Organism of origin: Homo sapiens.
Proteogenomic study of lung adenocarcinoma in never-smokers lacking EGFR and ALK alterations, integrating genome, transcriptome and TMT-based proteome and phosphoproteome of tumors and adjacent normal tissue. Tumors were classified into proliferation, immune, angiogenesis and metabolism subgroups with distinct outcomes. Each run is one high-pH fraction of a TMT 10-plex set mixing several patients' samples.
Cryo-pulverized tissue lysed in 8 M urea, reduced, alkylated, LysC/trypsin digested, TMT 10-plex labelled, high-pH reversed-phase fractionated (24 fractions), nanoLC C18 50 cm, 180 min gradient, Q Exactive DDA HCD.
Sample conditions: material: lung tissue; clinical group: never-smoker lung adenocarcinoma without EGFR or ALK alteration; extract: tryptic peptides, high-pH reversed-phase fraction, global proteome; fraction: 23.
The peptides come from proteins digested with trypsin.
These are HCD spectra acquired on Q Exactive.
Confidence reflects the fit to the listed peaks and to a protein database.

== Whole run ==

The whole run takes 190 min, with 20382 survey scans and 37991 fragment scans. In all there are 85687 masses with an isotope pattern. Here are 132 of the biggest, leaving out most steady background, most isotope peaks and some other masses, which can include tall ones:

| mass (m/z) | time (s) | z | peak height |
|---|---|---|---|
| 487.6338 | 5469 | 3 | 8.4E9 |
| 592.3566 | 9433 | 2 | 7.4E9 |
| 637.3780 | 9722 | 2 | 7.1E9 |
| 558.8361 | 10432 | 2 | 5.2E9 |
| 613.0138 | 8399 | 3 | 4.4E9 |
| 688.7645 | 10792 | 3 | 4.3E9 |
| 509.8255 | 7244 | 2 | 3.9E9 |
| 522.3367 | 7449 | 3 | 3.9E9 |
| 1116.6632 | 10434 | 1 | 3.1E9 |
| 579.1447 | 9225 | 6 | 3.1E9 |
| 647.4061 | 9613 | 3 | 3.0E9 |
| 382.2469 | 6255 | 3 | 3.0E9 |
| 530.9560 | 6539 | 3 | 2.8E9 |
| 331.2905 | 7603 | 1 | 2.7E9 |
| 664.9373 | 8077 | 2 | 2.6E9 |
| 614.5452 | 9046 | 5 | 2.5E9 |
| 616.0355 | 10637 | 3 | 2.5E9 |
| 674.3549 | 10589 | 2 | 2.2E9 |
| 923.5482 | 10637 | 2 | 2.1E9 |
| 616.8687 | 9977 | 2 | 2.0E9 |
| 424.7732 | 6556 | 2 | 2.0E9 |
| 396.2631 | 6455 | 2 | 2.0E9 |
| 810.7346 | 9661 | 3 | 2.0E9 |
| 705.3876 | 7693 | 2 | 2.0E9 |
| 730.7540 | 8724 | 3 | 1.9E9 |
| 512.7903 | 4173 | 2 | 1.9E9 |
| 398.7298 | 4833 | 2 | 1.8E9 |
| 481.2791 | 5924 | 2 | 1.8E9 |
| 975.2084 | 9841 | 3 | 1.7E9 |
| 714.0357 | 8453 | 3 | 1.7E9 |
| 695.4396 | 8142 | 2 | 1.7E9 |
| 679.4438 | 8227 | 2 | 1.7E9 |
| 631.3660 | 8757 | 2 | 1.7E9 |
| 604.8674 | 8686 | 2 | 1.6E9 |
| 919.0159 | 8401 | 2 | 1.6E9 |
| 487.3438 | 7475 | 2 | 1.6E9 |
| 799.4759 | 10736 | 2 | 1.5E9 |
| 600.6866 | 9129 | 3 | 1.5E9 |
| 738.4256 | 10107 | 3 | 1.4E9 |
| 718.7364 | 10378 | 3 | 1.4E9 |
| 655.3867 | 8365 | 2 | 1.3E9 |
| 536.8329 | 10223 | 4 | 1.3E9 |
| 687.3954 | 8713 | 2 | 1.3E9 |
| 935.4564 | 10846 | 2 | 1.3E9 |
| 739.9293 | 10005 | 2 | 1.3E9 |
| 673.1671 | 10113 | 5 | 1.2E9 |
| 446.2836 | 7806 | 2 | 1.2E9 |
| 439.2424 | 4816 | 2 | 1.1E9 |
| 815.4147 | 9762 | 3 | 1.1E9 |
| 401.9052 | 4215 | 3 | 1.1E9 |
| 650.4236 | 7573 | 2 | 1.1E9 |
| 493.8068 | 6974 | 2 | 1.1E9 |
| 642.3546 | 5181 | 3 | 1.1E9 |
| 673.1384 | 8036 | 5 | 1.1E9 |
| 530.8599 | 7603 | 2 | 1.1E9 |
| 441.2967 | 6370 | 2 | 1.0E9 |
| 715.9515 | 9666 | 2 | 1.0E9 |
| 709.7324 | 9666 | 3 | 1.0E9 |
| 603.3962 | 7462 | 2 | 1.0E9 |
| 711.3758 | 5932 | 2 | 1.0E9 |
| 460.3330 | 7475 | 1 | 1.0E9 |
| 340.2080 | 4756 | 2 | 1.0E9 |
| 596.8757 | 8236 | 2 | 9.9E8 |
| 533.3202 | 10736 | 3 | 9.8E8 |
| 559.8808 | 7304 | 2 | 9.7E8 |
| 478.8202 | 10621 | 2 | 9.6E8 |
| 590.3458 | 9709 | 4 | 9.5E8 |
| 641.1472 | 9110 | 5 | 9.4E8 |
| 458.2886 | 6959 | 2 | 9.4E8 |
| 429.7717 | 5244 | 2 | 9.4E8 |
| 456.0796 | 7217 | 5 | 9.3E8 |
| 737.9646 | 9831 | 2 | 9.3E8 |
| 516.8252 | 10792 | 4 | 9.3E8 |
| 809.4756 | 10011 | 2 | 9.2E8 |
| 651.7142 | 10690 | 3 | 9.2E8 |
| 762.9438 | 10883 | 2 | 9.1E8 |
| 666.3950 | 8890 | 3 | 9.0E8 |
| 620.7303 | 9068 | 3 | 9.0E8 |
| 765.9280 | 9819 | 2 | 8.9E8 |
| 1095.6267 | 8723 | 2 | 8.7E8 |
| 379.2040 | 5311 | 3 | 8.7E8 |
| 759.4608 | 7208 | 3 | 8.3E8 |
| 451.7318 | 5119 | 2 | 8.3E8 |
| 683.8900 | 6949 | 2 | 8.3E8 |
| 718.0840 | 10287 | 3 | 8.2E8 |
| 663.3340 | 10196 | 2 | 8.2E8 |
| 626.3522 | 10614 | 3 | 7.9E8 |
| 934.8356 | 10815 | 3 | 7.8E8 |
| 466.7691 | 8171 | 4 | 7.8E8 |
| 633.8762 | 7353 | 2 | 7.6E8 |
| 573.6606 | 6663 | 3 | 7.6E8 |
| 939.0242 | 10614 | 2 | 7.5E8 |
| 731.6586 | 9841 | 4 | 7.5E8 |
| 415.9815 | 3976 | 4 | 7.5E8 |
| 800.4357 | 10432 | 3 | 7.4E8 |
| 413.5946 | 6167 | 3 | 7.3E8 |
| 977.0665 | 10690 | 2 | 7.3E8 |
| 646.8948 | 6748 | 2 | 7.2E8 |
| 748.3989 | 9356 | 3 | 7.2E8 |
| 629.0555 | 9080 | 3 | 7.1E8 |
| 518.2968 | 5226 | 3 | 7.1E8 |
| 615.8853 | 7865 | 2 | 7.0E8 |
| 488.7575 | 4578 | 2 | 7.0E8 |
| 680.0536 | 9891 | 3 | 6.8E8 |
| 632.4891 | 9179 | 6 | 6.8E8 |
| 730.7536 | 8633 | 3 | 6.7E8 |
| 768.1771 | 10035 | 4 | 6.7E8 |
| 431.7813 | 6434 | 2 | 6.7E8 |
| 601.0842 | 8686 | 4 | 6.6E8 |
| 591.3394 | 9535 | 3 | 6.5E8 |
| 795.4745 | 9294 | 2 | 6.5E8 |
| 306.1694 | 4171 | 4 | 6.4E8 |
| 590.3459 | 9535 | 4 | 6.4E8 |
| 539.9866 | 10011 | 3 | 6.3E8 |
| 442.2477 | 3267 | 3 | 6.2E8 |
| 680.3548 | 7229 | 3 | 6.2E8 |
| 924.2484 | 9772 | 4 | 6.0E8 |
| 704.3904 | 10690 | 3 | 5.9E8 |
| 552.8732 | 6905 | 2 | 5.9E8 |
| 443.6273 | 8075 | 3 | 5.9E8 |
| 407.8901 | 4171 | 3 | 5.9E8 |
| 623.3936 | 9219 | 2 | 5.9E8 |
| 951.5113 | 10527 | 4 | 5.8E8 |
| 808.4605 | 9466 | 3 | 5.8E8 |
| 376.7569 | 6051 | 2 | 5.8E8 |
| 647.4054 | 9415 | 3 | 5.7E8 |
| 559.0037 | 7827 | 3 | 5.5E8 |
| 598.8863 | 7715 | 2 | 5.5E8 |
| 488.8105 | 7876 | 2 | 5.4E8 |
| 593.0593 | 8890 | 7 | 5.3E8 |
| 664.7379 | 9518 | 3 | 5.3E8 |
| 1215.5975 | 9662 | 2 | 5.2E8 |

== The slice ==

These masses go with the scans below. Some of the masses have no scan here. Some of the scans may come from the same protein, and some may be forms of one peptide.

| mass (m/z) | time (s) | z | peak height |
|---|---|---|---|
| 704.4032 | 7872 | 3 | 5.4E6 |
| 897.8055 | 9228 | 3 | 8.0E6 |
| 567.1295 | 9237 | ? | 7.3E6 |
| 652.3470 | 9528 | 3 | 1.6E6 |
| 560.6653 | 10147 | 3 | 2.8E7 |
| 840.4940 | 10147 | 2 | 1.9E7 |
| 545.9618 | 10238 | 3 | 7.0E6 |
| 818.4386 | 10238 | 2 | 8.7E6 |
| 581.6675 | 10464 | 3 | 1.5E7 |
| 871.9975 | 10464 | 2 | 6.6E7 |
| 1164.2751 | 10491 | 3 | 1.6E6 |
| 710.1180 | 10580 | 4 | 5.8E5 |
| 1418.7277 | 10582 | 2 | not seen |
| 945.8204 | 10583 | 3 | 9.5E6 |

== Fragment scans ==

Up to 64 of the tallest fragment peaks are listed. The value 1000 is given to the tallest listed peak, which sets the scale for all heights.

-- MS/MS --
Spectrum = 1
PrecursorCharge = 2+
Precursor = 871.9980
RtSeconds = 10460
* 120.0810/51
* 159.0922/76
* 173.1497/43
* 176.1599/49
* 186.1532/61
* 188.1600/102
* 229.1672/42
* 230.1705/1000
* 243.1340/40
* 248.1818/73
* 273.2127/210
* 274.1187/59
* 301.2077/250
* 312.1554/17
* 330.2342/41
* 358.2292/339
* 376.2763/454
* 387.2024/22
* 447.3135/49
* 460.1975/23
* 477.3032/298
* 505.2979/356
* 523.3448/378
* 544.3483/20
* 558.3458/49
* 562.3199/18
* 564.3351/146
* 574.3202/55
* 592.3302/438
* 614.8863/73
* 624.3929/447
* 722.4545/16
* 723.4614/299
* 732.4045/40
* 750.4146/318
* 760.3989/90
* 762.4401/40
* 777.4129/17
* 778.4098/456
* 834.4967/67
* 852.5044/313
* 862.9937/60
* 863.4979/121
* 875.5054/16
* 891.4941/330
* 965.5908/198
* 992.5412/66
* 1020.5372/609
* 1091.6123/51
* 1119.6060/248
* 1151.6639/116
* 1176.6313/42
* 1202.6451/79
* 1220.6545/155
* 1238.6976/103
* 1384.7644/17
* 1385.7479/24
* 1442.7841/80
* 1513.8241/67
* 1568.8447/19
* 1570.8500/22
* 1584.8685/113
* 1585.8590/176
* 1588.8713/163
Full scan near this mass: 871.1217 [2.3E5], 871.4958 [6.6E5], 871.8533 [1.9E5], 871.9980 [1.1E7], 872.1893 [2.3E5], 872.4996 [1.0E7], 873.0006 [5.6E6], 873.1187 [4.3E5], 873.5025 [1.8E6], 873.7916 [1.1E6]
Fragment annotation: 376.2763 = y1, 523.3448 = y2, 624.3929 = y3, 723.4614 = y4, 852.5044 = y5, 965.5908 = y6, 1151.6639 = y7, 1238.6976 = y8, 1442.7841 = y10, 301.2077 = b1, 358.2292 = b2, 505.2979 = b3, 592.3302 = b4, 778.4098 = b5, 891.4941 = b6, 1020.5372 = b7, 1119.6060 = b8, 1220.6545 = b9, 834.4967 = y5-H2O, 574.3202 = b4-H2O, 760.3989 = b5-H2O, 1202.6451 = b9-H2O, 273.2127 = a1, 330.2342 = a2, 477.3032 = a3, 564.3351 = a4, 750.4146 = a5, 863.4979 = a6, 992.5412 = a7, 1091.6123 = a8, 862.9937 = precursor-H2O++, 243.1340 = int. IE, 274.1187 = int. SW, 387.2024 = int. SWI, 120.0810 = immonium F, 159.0922 = immonium W, 230.1705 = tag ion
Candidates:
- [+229.1629]-AGFSWIEVTFK[+229.1629] | 0.99
Protein: Inter-alpha-trypsin inhibitor heavy chain H4 (ITIH4, Q14624)

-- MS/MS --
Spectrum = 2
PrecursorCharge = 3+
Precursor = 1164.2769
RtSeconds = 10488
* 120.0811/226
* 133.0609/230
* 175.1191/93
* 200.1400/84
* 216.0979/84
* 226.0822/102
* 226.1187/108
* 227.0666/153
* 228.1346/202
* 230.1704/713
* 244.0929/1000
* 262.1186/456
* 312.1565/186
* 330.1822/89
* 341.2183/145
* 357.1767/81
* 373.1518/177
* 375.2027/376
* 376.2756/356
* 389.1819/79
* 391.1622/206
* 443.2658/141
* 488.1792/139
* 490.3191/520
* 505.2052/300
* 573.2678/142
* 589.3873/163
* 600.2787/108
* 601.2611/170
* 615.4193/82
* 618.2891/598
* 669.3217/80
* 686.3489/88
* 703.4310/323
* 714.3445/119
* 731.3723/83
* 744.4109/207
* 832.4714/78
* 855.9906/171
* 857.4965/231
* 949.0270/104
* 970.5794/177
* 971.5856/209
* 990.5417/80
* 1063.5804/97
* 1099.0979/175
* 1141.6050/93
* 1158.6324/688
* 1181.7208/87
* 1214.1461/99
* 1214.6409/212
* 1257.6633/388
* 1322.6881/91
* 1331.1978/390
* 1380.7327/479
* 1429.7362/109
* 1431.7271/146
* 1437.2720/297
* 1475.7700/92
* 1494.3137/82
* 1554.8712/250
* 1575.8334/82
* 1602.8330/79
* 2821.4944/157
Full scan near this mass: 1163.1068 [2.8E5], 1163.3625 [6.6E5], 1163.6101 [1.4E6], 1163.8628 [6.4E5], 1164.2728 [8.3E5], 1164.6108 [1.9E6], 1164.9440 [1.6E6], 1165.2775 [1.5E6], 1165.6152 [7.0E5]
Fragment annotation: 376.2756 = y1, 490.3191 = y2, 589.3873 = y3, 703.4310 = y4, 832.4714 = y5, 990.5417 = y7, 1158.6324 = y9, 1554.8712 = y13, 855.9906 = y14++, 949.0270 = y15++, 1063.5804 = y17++, 1099.0979 = y18++, 1214.1461 = y20++, 1257.6633 = y21++, 1331.1978 = y22++, 1380.7327 = y23++, 1437.2720 = y24++, 244.0929 = b2, 391.1622 = b3, 505.2052 = b4, 618.2891 = b5, 731.3723 = b6, 1141.6050 = y9-NH3, 1322.6881 = y22-NH3++, 226.0822 = b2-H2O, 227.0666 = b2-NH3, 373.1518 = b3-H2O, 488.1792 = b4-NH3, 600.2787 = b5-H2O, 601.2611 = b5-NH3, 714.3445 = b6-NH3, 216.0979 = a2, 200.1400 = int. NL-CO, 228.1346 = int. NL, 262.1186 = int. FN, 341.2183 = int. NLI, 375.2027 = int. FNL, 120.0811 = immonium F, 230.1704 = tag ion, 1214.6409 = y20++ iso1
Candidates:
- DQFNLIVFSTEATQWRPSLVPASAENVNK[+229.1629] | 0.99
Protein: Inter-alpha-trypsin inhibitor heavy chain H4 (ITIH4, Q14624)

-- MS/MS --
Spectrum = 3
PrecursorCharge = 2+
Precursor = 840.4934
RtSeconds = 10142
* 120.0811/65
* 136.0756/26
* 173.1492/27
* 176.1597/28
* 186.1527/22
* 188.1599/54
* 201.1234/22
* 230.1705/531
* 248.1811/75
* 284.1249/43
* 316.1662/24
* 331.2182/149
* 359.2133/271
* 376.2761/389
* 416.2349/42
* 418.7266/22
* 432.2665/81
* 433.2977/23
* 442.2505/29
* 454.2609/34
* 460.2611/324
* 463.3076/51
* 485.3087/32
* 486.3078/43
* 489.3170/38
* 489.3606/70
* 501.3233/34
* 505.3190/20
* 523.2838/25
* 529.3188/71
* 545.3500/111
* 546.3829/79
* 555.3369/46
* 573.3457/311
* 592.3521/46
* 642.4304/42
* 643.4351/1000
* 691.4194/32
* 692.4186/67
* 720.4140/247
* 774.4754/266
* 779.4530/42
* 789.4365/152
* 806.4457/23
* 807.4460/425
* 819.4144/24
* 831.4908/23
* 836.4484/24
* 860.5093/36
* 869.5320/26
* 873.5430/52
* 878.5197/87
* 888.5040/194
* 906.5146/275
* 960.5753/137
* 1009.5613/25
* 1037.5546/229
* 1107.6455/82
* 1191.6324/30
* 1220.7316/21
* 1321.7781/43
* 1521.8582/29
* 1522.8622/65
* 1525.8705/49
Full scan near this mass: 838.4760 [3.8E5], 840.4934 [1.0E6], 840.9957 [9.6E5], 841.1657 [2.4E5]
Fragment annotation: 376.2761 = y1, 489.3606 = y2, 546.3829 = y3, 643.4351 = y4, 774.4754 = y5, 873.5430 = y6, 960.5753 = y7, 1107.6455 = y8, 1220.7316 = y9, 1321.7781 = y10, 359.2133 = b1, 460.2611 = b2, 573.3457 = b3, 720.4140 = b4, 807.4460 = b5, 906.5146 = b6, 1037.5546 = b7, 1191.6324 = b9, 442.2505 = b2-H2O, 555.3369 = b3-H2O, 789.4365 = b5-H2O, 888.5040 = b6-H2O, 331.2182 = a1, 432.2665 = a2, 545.3500 = a3, 692.4186 = a4, 779.4530 = a5, 878.5197 = a6, 1009.5613 = a7, 831.4908 = precursor-H2O++, 120.0811 = immonium F, 230.1705 = tag ion
Candidates:
- [+229.1629]-ETLFSVMPGLK[+229.1629] | 0.99
Protein: Inter-alpha-trypsin inhibitor heavy chain H4 (ITIH4, Q14624)

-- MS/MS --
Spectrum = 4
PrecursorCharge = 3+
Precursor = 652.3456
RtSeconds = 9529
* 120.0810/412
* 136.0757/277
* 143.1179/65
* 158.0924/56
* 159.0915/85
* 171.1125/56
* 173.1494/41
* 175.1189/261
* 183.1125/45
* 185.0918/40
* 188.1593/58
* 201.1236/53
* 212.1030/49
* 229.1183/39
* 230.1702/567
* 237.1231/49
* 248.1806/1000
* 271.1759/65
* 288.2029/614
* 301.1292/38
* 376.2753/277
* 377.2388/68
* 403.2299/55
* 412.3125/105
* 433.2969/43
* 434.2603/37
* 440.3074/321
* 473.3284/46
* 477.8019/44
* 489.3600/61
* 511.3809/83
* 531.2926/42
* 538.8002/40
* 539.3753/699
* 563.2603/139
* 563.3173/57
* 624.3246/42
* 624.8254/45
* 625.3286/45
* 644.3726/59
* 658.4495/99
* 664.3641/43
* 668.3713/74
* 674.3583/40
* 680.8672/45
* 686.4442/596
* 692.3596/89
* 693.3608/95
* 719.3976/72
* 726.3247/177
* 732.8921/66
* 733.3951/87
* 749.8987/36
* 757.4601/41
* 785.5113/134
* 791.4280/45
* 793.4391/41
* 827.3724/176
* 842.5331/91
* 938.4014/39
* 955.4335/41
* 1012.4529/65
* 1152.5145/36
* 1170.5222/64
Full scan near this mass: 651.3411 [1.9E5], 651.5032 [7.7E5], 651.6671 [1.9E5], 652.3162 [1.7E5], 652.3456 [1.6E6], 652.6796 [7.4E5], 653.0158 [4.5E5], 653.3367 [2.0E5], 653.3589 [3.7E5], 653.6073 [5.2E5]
Fragment annotation: 175.1189 = y1, 288.2029 = y2, 403.2299 = y3, 563.2603 = y4, 726.3247 = y5, 827.3724 = y6, 955.4335 = y7, 1012.4529 = y8, 1170.5222 = y10, 440.3074 = b2, 539.3753 = b3, 686.4442 = b4, 785.5113 = b5, 842.5331 = b6, 158.0924 = y1-NH3, 271.1759 = y2-NH3, 938.4014 = y7-NH3, 1152.5145 = y10-H2O, 412.3125 = a2, 511.3809 = a3, 658.4495 = a4, 201.1236 = int. DL-CO, 229.1183 = int. DL, 120.0810 = immonium F, 136.0757 = immonium Y, 230.1702 = tag ion
Candidates:
- [+229.1629]-PIVFVGTGQTYC[+57.0215]DLR | 0.99
Protein: Signal recognition particle receptor subunit alpha (SRPRA, P08240)

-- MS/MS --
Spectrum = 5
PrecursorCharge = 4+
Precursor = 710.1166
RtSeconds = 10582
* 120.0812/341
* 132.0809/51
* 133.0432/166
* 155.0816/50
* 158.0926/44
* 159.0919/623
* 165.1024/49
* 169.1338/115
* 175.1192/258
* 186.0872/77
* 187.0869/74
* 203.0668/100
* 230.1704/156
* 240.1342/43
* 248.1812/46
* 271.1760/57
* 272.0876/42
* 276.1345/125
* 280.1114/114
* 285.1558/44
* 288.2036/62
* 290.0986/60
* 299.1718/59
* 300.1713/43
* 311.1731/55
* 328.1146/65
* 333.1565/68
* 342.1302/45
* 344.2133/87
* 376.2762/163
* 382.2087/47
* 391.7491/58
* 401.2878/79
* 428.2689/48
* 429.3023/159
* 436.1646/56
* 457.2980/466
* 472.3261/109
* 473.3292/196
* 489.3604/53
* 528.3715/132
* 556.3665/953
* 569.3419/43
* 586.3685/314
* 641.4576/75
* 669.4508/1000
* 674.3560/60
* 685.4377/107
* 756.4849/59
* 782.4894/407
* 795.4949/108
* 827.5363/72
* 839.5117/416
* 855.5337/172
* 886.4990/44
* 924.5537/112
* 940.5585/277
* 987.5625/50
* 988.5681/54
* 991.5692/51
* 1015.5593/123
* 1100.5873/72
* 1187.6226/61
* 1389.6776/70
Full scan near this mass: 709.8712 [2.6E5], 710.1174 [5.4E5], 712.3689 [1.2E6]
Fragment annotation: 175.1192 = y1, 288.2036 = y2, 401.2878 = y3, 472.3261 = y4, 586.3685 = y5, 685.4377 = y6, 782.4894 = y7, 391.7491 = y7++, 839.5117 = y8, 940.5585 = y9, 1100.5873 = y10, 1187.6226 = y11, 1389.6776 = y13, 344.2133 = b2, 457.2980 = b3, 556.3665 = b4, 669.4508 = b5, 855.5337 = b6, 1015.5593 = b7, 158.0926 = y1-NH3, 271.1760 = y2-NH3, 569.3419 = y5-NH3, 429.3023 = a3, 528.3715 = a4, 641.4576 = a5, 827.5363 = a6, 987.5625 = a7, 155.0816 = int. GP, 186.0872 = int. QG, 203.0668 = int. SD, 272.0876 = int. SDS-H2O, 276.1345 = int. FQ, 285.1558 = int. QGV, 290.0986 = int. SDS, 299.1718 = int. NAL, 300.1713 = int. LW, 311.1731 = int. PVN, 333.1565 = int. FQG, 382.2087 = int. PVNA, 436.1646 = int. C[+57.0215]FQ, 120.0812 = immonium F, 133.0432 = immonium C(cam), 159.0919 = immonium W, 230.1704 = tag ion, 988.5681 = a7 iso1
Candidates:
- [+229.1629]-GGLVLWC[+57.0215]FQGVSDSC[+57.0215]TGPVNALIR isolated at M+2 | 0.98
Protein: Signal recognition particle receptor subunit alpha (SRPRA, P08240)

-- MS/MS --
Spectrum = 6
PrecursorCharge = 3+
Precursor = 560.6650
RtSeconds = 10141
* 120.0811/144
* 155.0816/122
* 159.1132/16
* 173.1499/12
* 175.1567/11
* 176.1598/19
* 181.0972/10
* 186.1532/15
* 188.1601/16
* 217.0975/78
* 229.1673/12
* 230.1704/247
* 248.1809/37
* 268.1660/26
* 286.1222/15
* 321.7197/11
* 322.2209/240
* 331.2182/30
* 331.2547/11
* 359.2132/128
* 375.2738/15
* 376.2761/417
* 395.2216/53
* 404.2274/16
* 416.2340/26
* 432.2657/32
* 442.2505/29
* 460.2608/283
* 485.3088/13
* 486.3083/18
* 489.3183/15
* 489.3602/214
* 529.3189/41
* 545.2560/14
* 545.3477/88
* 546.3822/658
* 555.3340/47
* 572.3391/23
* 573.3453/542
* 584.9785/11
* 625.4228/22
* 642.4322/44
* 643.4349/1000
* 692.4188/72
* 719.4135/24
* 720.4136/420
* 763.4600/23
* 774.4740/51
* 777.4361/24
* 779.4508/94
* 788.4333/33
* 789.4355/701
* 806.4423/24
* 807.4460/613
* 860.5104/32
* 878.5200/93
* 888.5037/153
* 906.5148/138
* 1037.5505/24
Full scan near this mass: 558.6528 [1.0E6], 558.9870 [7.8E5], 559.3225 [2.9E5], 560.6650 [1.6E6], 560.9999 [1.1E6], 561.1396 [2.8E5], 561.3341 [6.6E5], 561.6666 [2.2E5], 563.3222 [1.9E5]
Same neutral mass as scan 3, in a different charge state and at about the same time. Recurring here: that scan's b5, b6, b7, y1, y2, y3, y4 and y5.
Fragment annotation: 376.2761 = y1, 489.3602 = y2, 546.3822 = y3, 643.4349 = y4, 322.2209 = y4++, 774.4740 = y5, 359.2132 = b1, 460.2608 = b2, 573.3453 = b3, 720.4136 = b4, 807.4460 = b5, 906.5148 = b6, 1037.5505 = b7, 625.4228 = y4-H2O, 442.2505 = b2-H2O, 555.3340 = b3-H2O, 789.4355 = b5-H2O, 888.5037 = b6-H2O, 331.2182 = a1, 432.2657 = a2, 545.3477 = a3, 692.4188 = a4, 779.4508 = a5, 878.5200 = a6, 155.0816 = int. PG, 268.1660 = int. PGL, 286.1222 = int. MPG, 120.0811 = immonium F, 230.1704 = tag ion
Candidates:
- [+229.1629]-ETLFSVMPGLK[+229.1629] | 0.99
Protein: Inter-alpha-trypsin inhibitor heavy chain H4 (ITIH4, Q14624)

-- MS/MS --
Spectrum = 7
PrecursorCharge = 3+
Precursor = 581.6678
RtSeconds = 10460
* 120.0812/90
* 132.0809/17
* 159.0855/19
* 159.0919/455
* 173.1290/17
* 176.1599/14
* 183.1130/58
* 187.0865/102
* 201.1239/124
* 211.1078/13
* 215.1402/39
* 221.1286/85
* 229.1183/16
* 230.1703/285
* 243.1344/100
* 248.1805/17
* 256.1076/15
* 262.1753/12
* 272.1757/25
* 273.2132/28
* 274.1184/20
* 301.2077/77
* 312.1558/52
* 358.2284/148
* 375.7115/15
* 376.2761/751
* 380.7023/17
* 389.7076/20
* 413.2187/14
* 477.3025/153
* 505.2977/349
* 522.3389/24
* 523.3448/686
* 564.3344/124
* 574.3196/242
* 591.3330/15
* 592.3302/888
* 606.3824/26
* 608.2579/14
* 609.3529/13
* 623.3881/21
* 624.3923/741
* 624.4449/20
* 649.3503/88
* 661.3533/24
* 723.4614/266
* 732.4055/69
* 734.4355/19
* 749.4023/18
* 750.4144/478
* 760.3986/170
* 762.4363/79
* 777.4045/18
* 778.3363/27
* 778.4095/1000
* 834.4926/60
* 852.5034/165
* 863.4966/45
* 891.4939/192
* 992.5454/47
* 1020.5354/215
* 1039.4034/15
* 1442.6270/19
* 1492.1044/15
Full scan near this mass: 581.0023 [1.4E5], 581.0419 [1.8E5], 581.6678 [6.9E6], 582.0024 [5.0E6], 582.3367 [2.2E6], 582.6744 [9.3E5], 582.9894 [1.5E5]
The same neutral mass as scan 1, in a different charge state and at about the same time. Shared peaks include that scan's b5, b6, b7, y1, y2, y3, y4 and y5.
Fragment annotation: 376.2761 = y1, 523.3448 = y2, 262.1753 = y2++, 624.3923 = y3, 723.4614 = y4, 852.5034 = y5, 301.2077 = b1, 358.2284 = b2, 505.2977 = b3, 592.3302 = b4, 778.4095 = b5, 891.4939 = b6, 1020.5354 = b7, 606.3824 = y3-H2O, 834.4926 = y5-H2O, 574.3196 = b4-H2O, 760.3986 = b5-H2O, 273.2132 = a1, 477.3025 = a3, 564.3344 = a4, 750.4144 = a5, 863.4966 = a6, 992.5454 = a7, 173.1290 = int. VT-CO, 183.1130 = int. VT-H2O, 201.1239 = int. VT, 211.1078 = int. EV-H2O, 215.1402 = int. IE-CO, 229.1183 = int. EV, 243.1344 = int. IE, 256.1076 = int. SW-H2O, 274.1184 = int. SW, 120.0812 = immonium F, 159.0919 = immonium W, 230.1703 = tag ion
Candidates:
- [+229.1629]-AGFSWIEVTFK[+229.1629] | 0.99
Protein: Inter-alpha-trypsin inhibitor heavy chain H4 (ITIH4, Q14624)

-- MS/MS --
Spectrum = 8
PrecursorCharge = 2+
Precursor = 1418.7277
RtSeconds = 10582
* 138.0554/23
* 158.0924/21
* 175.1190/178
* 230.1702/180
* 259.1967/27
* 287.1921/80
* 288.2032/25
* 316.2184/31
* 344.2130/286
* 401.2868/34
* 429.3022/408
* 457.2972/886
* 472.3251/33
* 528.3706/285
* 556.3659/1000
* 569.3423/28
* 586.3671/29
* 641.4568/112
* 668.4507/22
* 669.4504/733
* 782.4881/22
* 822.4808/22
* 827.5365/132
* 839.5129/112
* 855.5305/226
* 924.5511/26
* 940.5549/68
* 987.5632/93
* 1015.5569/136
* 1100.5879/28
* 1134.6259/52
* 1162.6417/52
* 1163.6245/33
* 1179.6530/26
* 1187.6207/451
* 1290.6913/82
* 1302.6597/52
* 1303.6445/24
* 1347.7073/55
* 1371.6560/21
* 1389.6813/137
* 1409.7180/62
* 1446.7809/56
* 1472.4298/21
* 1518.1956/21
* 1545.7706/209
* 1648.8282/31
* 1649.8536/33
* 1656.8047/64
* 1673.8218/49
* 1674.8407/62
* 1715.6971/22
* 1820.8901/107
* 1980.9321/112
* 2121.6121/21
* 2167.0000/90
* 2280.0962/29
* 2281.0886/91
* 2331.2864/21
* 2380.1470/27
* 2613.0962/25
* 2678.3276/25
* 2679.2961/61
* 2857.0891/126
Fragment annotation: 175.1190 = y1, 288.2032 = y2, 401.2868 = y3, 472.3251 = y4, 586.3671 = y5, 782.4881 = y7, 839.5129 = y8, 940.5549 = y9, 1100.5879 = y10, 1187.6207 = y11, 1389.6813 = y13, 1545.7706 = y15, 1673.8218 = y16, 1820.8901 = y17, 1980.9321 = y18, 2167.0000 = y19, 2280.0962 = y20, 287.1921 = b1, 344.2130 = b2, 457.2972 = b3, 556.3659 = b4, 669.4504 = b5, 855.5305 = b6, 1015.5569 = b7, 1290.6913 = b9, 1347.7073 = b10, 1446.7809 = b11, 1648.8282 = b13, 158.0924 = y1-NH3, 569.3423 = y5-NH3, 822.4808 = y8-NH3, 1656.8047 = y16-NH3, 259.1967 = a1, 316.2184 = a2, 429.3022 = a3, 528.3706 = a4, 641.4568 = a5, 827.5365 = a6, 987.5632 = a7, 1409.7180 = precursor-NH3++, 230.1702 = tag ion, 2281.0886 = y20 iso1
Candidates:
- [+229.1629]-GGLVLWC[+57.0215]FQGVSDSC[+57.0215]TGPVNALIR isolated at M+1 | 0.99
Protein: Signal recognition particle receptor subunit alpha (SRPRA, P08240)

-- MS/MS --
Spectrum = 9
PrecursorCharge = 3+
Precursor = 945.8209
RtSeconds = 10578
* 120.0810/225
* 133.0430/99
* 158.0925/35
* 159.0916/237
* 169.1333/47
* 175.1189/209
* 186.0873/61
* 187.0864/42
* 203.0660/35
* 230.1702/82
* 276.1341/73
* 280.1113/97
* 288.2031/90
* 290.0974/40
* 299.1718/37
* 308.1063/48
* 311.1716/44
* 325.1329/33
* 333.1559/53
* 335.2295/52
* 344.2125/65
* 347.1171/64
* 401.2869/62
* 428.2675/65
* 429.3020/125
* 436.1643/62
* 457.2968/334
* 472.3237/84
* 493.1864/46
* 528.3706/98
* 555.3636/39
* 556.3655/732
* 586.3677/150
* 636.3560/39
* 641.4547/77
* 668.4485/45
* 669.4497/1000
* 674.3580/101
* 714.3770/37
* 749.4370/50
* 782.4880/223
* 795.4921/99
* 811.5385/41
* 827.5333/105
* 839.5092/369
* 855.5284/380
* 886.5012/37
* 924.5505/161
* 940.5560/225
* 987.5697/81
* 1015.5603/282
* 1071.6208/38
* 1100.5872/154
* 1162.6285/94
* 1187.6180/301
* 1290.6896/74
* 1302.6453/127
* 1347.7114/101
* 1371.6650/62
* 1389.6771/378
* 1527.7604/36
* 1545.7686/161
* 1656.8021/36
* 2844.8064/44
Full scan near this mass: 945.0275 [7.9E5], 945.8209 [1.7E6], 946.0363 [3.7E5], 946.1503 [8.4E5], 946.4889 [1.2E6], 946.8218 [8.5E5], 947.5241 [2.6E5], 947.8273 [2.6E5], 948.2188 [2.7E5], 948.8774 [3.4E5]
Fragment annotation: 175.1189 = y1, 288.2031 = y2, 401.2869 = y3, 472.3237 = y4, 586.3677 = y5, 782.4880 = y7, 839.5092 = y8, 940.5560 = y9, 1100.5872 = y10, 1187.6180 = y11, 1302.6453 = y12, 1389.6771 = y13, 1545.7686 = y15, 344.2125 = b2, 457.2968 = b3, 556.3655 = b4, 669.4497 = b5, 855.5284 = b6, 1015.5603 = b7, 1162.6285 = b8, 1290.6896 = b9, 1347.7114 = b10, 158.0925 = y1-NH3, 1371.6650 = y13-H2O, 1527.7604 = y15-H2O, 1656.8021 = y16-NH3, 429.3020 = a3, 528.3706 = a4, 641.4547 = a5, 827.5333 = a6, 987.5697 = a7, 186.0873 = int. QG, 203.0660 = int. SD, 276.1341 = int. FQ, 280.1113 = int. C[+57.0215]F-CO, 290.0974 = int. SDS, 299.1718 = int. NAL, 308.1063 = int. C[+57.0215]F, 311.1716 = int. PVN, 333.1559 = int. FQG, 347.1171 = int. WC[+57.0215], 436.1643 = int. C[+57.0215]FQ, 493.1864 = int. C[+57.0215]FQG, 120.0810 = immonium F, 133.0430 = immonium C(cam), 159.0916 = immonium W, 230.1702 = tag ion
Candidates:
- [+229.1629]-GGLVLWC[+57.0215]FQGVSDSC[+57.0215]TGPVNALIR | 0.99
Protein: Signal recognition particle receptor subunit alpha (SRPRA, P08240)

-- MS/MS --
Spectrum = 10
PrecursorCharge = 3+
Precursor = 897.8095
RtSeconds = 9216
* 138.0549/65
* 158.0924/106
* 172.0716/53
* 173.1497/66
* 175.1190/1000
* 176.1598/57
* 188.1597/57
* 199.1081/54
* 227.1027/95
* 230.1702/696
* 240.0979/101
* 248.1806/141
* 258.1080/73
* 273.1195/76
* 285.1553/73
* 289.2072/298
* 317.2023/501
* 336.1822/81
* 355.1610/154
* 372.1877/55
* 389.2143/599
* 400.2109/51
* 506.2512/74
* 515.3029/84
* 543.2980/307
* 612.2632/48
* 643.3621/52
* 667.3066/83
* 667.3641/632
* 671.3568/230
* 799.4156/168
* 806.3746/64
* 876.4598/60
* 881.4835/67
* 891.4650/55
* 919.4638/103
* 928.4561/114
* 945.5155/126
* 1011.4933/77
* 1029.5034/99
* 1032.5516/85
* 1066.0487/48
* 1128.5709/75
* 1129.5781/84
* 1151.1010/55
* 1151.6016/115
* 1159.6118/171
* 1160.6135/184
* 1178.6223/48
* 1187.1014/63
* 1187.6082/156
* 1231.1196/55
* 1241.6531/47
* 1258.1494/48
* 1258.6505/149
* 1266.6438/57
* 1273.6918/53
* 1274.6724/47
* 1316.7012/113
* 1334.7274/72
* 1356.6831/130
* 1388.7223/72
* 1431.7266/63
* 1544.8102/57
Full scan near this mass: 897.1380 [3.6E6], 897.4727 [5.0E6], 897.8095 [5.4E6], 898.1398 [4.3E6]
Fragment annotation: 175.1190 = y1, 389.2143 = y3, 667.3066 = y5, 667.3641 = y11++, 881.4835 = y15++, 1187.1014 = y20++, 317.2023 = b1, 543.2980 = b3, 671.3568 = b4, 799.4156 = b5, 928.4561 = b6, 1029.5034 = b7, 1128.5709 = b8, 1241.6531 = b9, 1356.6831 = b10, 1151.1010 = b18++, 1258.1494 = b20++, 158.0924 = y1-NH3, 273.1195 = y2-NH3, 372.1877 = y3-NH3, 806.3746 = y6-NH3, 919.4638 = y7-NH3, 1032.5516 = y8-NH3, 1316.7012 = y11-NH3, 1431.7266 = y12-NH3, 1544.8102 = y13-NH3, 1129.5781 = y19-H2O++, 1011.4933 = b7-H2O, 289.2072 = a1, 515.3029 = a3, 643.3621 = a4, 891.4650 = precursor-NH3+++, 172.0716 = int. GN, 199.1081 = int. PE-CO, 227.1027 = int. PE, 240.0979 = int. EQ-H2O, 258.1080 = int. EQ, 285.1553 = int. GNL, 355.1610 = int. PEQ, 612.2632 = int. PEQQE, 230.1702 = tag ion, 1151.6016 = b18++ iso1, 1187.6082 = y20++ iso1, 1258.6505 = b20++ iso1
Candidates:
- [+229.1629]-SPEQQETVLDGNLIIRYDVDR isolated at M+2 | 0.99
Protein: Inter-alpha-trypsin inhibitor heavy chain H4 (ITIH4, Q14624)

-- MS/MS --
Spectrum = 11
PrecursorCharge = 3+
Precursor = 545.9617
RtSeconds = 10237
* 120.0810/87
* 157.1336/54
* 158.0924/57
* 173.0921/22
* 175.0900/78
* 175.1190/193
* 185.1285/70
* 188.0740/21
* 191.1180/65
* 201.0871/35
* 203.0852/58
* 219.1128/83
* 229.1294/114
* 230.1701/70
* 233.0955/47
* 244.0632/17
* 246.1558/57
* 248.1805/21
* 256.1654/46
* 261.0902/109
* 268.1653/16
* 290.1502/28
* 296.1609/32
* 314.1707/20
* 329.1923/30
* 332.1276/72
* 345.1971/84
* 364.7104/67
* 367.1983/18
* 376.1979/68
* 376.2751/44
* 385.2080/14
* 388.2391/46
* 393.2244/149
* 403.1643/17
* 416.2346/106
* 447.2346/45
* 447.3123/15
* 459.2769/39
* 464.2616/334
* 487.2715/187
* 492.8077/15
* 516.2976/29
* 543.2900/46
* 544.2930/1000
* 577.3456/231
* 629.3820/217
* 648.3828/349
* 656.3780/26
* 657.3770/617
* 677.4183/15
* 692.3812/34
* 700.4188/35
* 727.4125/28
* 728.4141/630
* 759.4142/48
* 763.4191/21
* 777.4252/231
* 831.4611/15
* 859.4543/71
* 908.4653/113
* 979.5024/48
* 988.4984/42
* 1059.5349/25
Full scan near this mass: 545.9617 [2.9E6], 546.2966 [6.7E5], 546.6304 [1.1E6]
Fragment annotation: 175.1190 = y1, 246.1558 = y2, 393.2244 = y3, 464.2616 = y4, 577.3456 = y5, 648.3828 = y6, 777.4252 = y7, 908.4653 = y8, 979.5024 = y9, 345.1971 = b1, 416.2346 = b2, 487.2715 = b3, 544.2930 = b4, 657.3770 = b5, 728.4141 = b6, 859.4543 = b7, 988.4984 = b8, 1059.5349 = b9, 158.0924 = y1-NH3, 229.1294 = y2-NH3, 376.1979 = y3-NH3, 447.2346 = y4-NH3, 759.4142 = y7-H2O, 388.2391 = a2, 459.2769 = a3, 516.2976 = a4, 629.3820 = a5, 700.4188 = a6, 831.4611 = a7, 157.1336 = int. IA-CO, 173.0921 = int. EA-CO, 175.0900 = int. AM-CO, 185.1285 = int. IA, 191.1180 = int. AF-CO, 201.0871 = int. EA, 203.0852 = int. AM, 219.1128 = int. AF, 233.0955 = int. ME-CO, 256.1654 = int. AIA, 261.0902 = int. ME, 290.1502 = int. AFA, 296.1609 = int. EAI-H2O, 314.1707 = int. EAI, 332.1276 = int. AME, 385.2080 = int. EAIA, 403.1643 = int. AMEA, 120.0810 = immonium F, 230.1701 = tag ion
Candidates:
- [+229.1629]-DAAGIAMEAIAFAR | 0.99
Protein: Signal recognition particle receptor subunit alpha (SRPRA, P08240)

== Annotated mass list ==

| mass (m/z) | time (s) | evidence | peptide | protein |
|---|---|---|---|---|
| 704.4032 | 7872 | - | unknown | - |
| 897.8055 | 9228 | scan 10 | [+229.1629]-SPEQQETVLDGNLIIRYDVDR isolated at M+2 | ITIH4 |
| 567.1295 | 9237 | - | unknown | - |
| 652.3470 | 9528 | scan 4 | [+229.1629]-PIVFVGTGQTYC[+57.0215]DLR | SRPRA |
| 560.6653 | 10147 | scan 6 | [+229.1629]-ETLFSVMPGLK[+229.1629] | ITIH4 |
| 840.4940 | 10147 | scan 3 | [+229.1629]-ETLFSVMPGLK[+229.1629] | ITIH4 |
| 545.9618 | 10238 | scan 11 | [+229.1629]-DAAGIAMEAIAFAR | SRPRA |
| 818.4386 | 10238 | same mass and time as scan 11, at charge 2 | [+229.1629]-DAAGIAMEAIAFAR | SRPRA |
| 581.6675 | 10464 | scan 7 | [+229.1629]-AGFSWIEVTFK[+229.1629] | ITIH4 |
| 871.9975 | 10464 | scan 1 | [+229.1629]-AGFSWIEVTFK[+229.1629] | ITIH4 |
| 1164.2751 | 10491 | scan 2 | DQFNLIVFSTEATQWRPSLVPASAENVNK[+229.1629] | ITIH4 |
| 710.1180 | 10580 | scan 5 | [+229.1629]-GGLVLWC[+57.0215]FQGVSDSC[+57.0215]TGPVNALIR isolated at M+2 | SRPRA |
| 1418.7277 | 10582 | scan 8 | [+229.1629]-GGLVLWC[+57.0215]FQGVSDSC[+57.0215]TGPVNALIR isolated at M+1 | SRPRA |
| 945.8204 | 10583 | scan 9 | [+229.1629]-GGLVLWC[+57.0215]FQGVSDSC[+57.0215]TGPVNALIR | SRPRA |

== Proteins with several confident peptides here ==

- Scans 1, 2, 3, 6, 7 and 10: 4 peptides of Inter-alpha-trypsin inhibitor heavy chain H4 (ITIH4, Q14624). These scans cover residues 225-245, 308-336, 778-788 and 816-826 of its 930 residues.
- Scans 4, 5, 8, 9 and 11: 3 peptides of Signal recognition particle receptor subunit alpha (SRPRA, P08240). These scans cover residues 11-34, 497-510 and 610-624 of its 638 residues.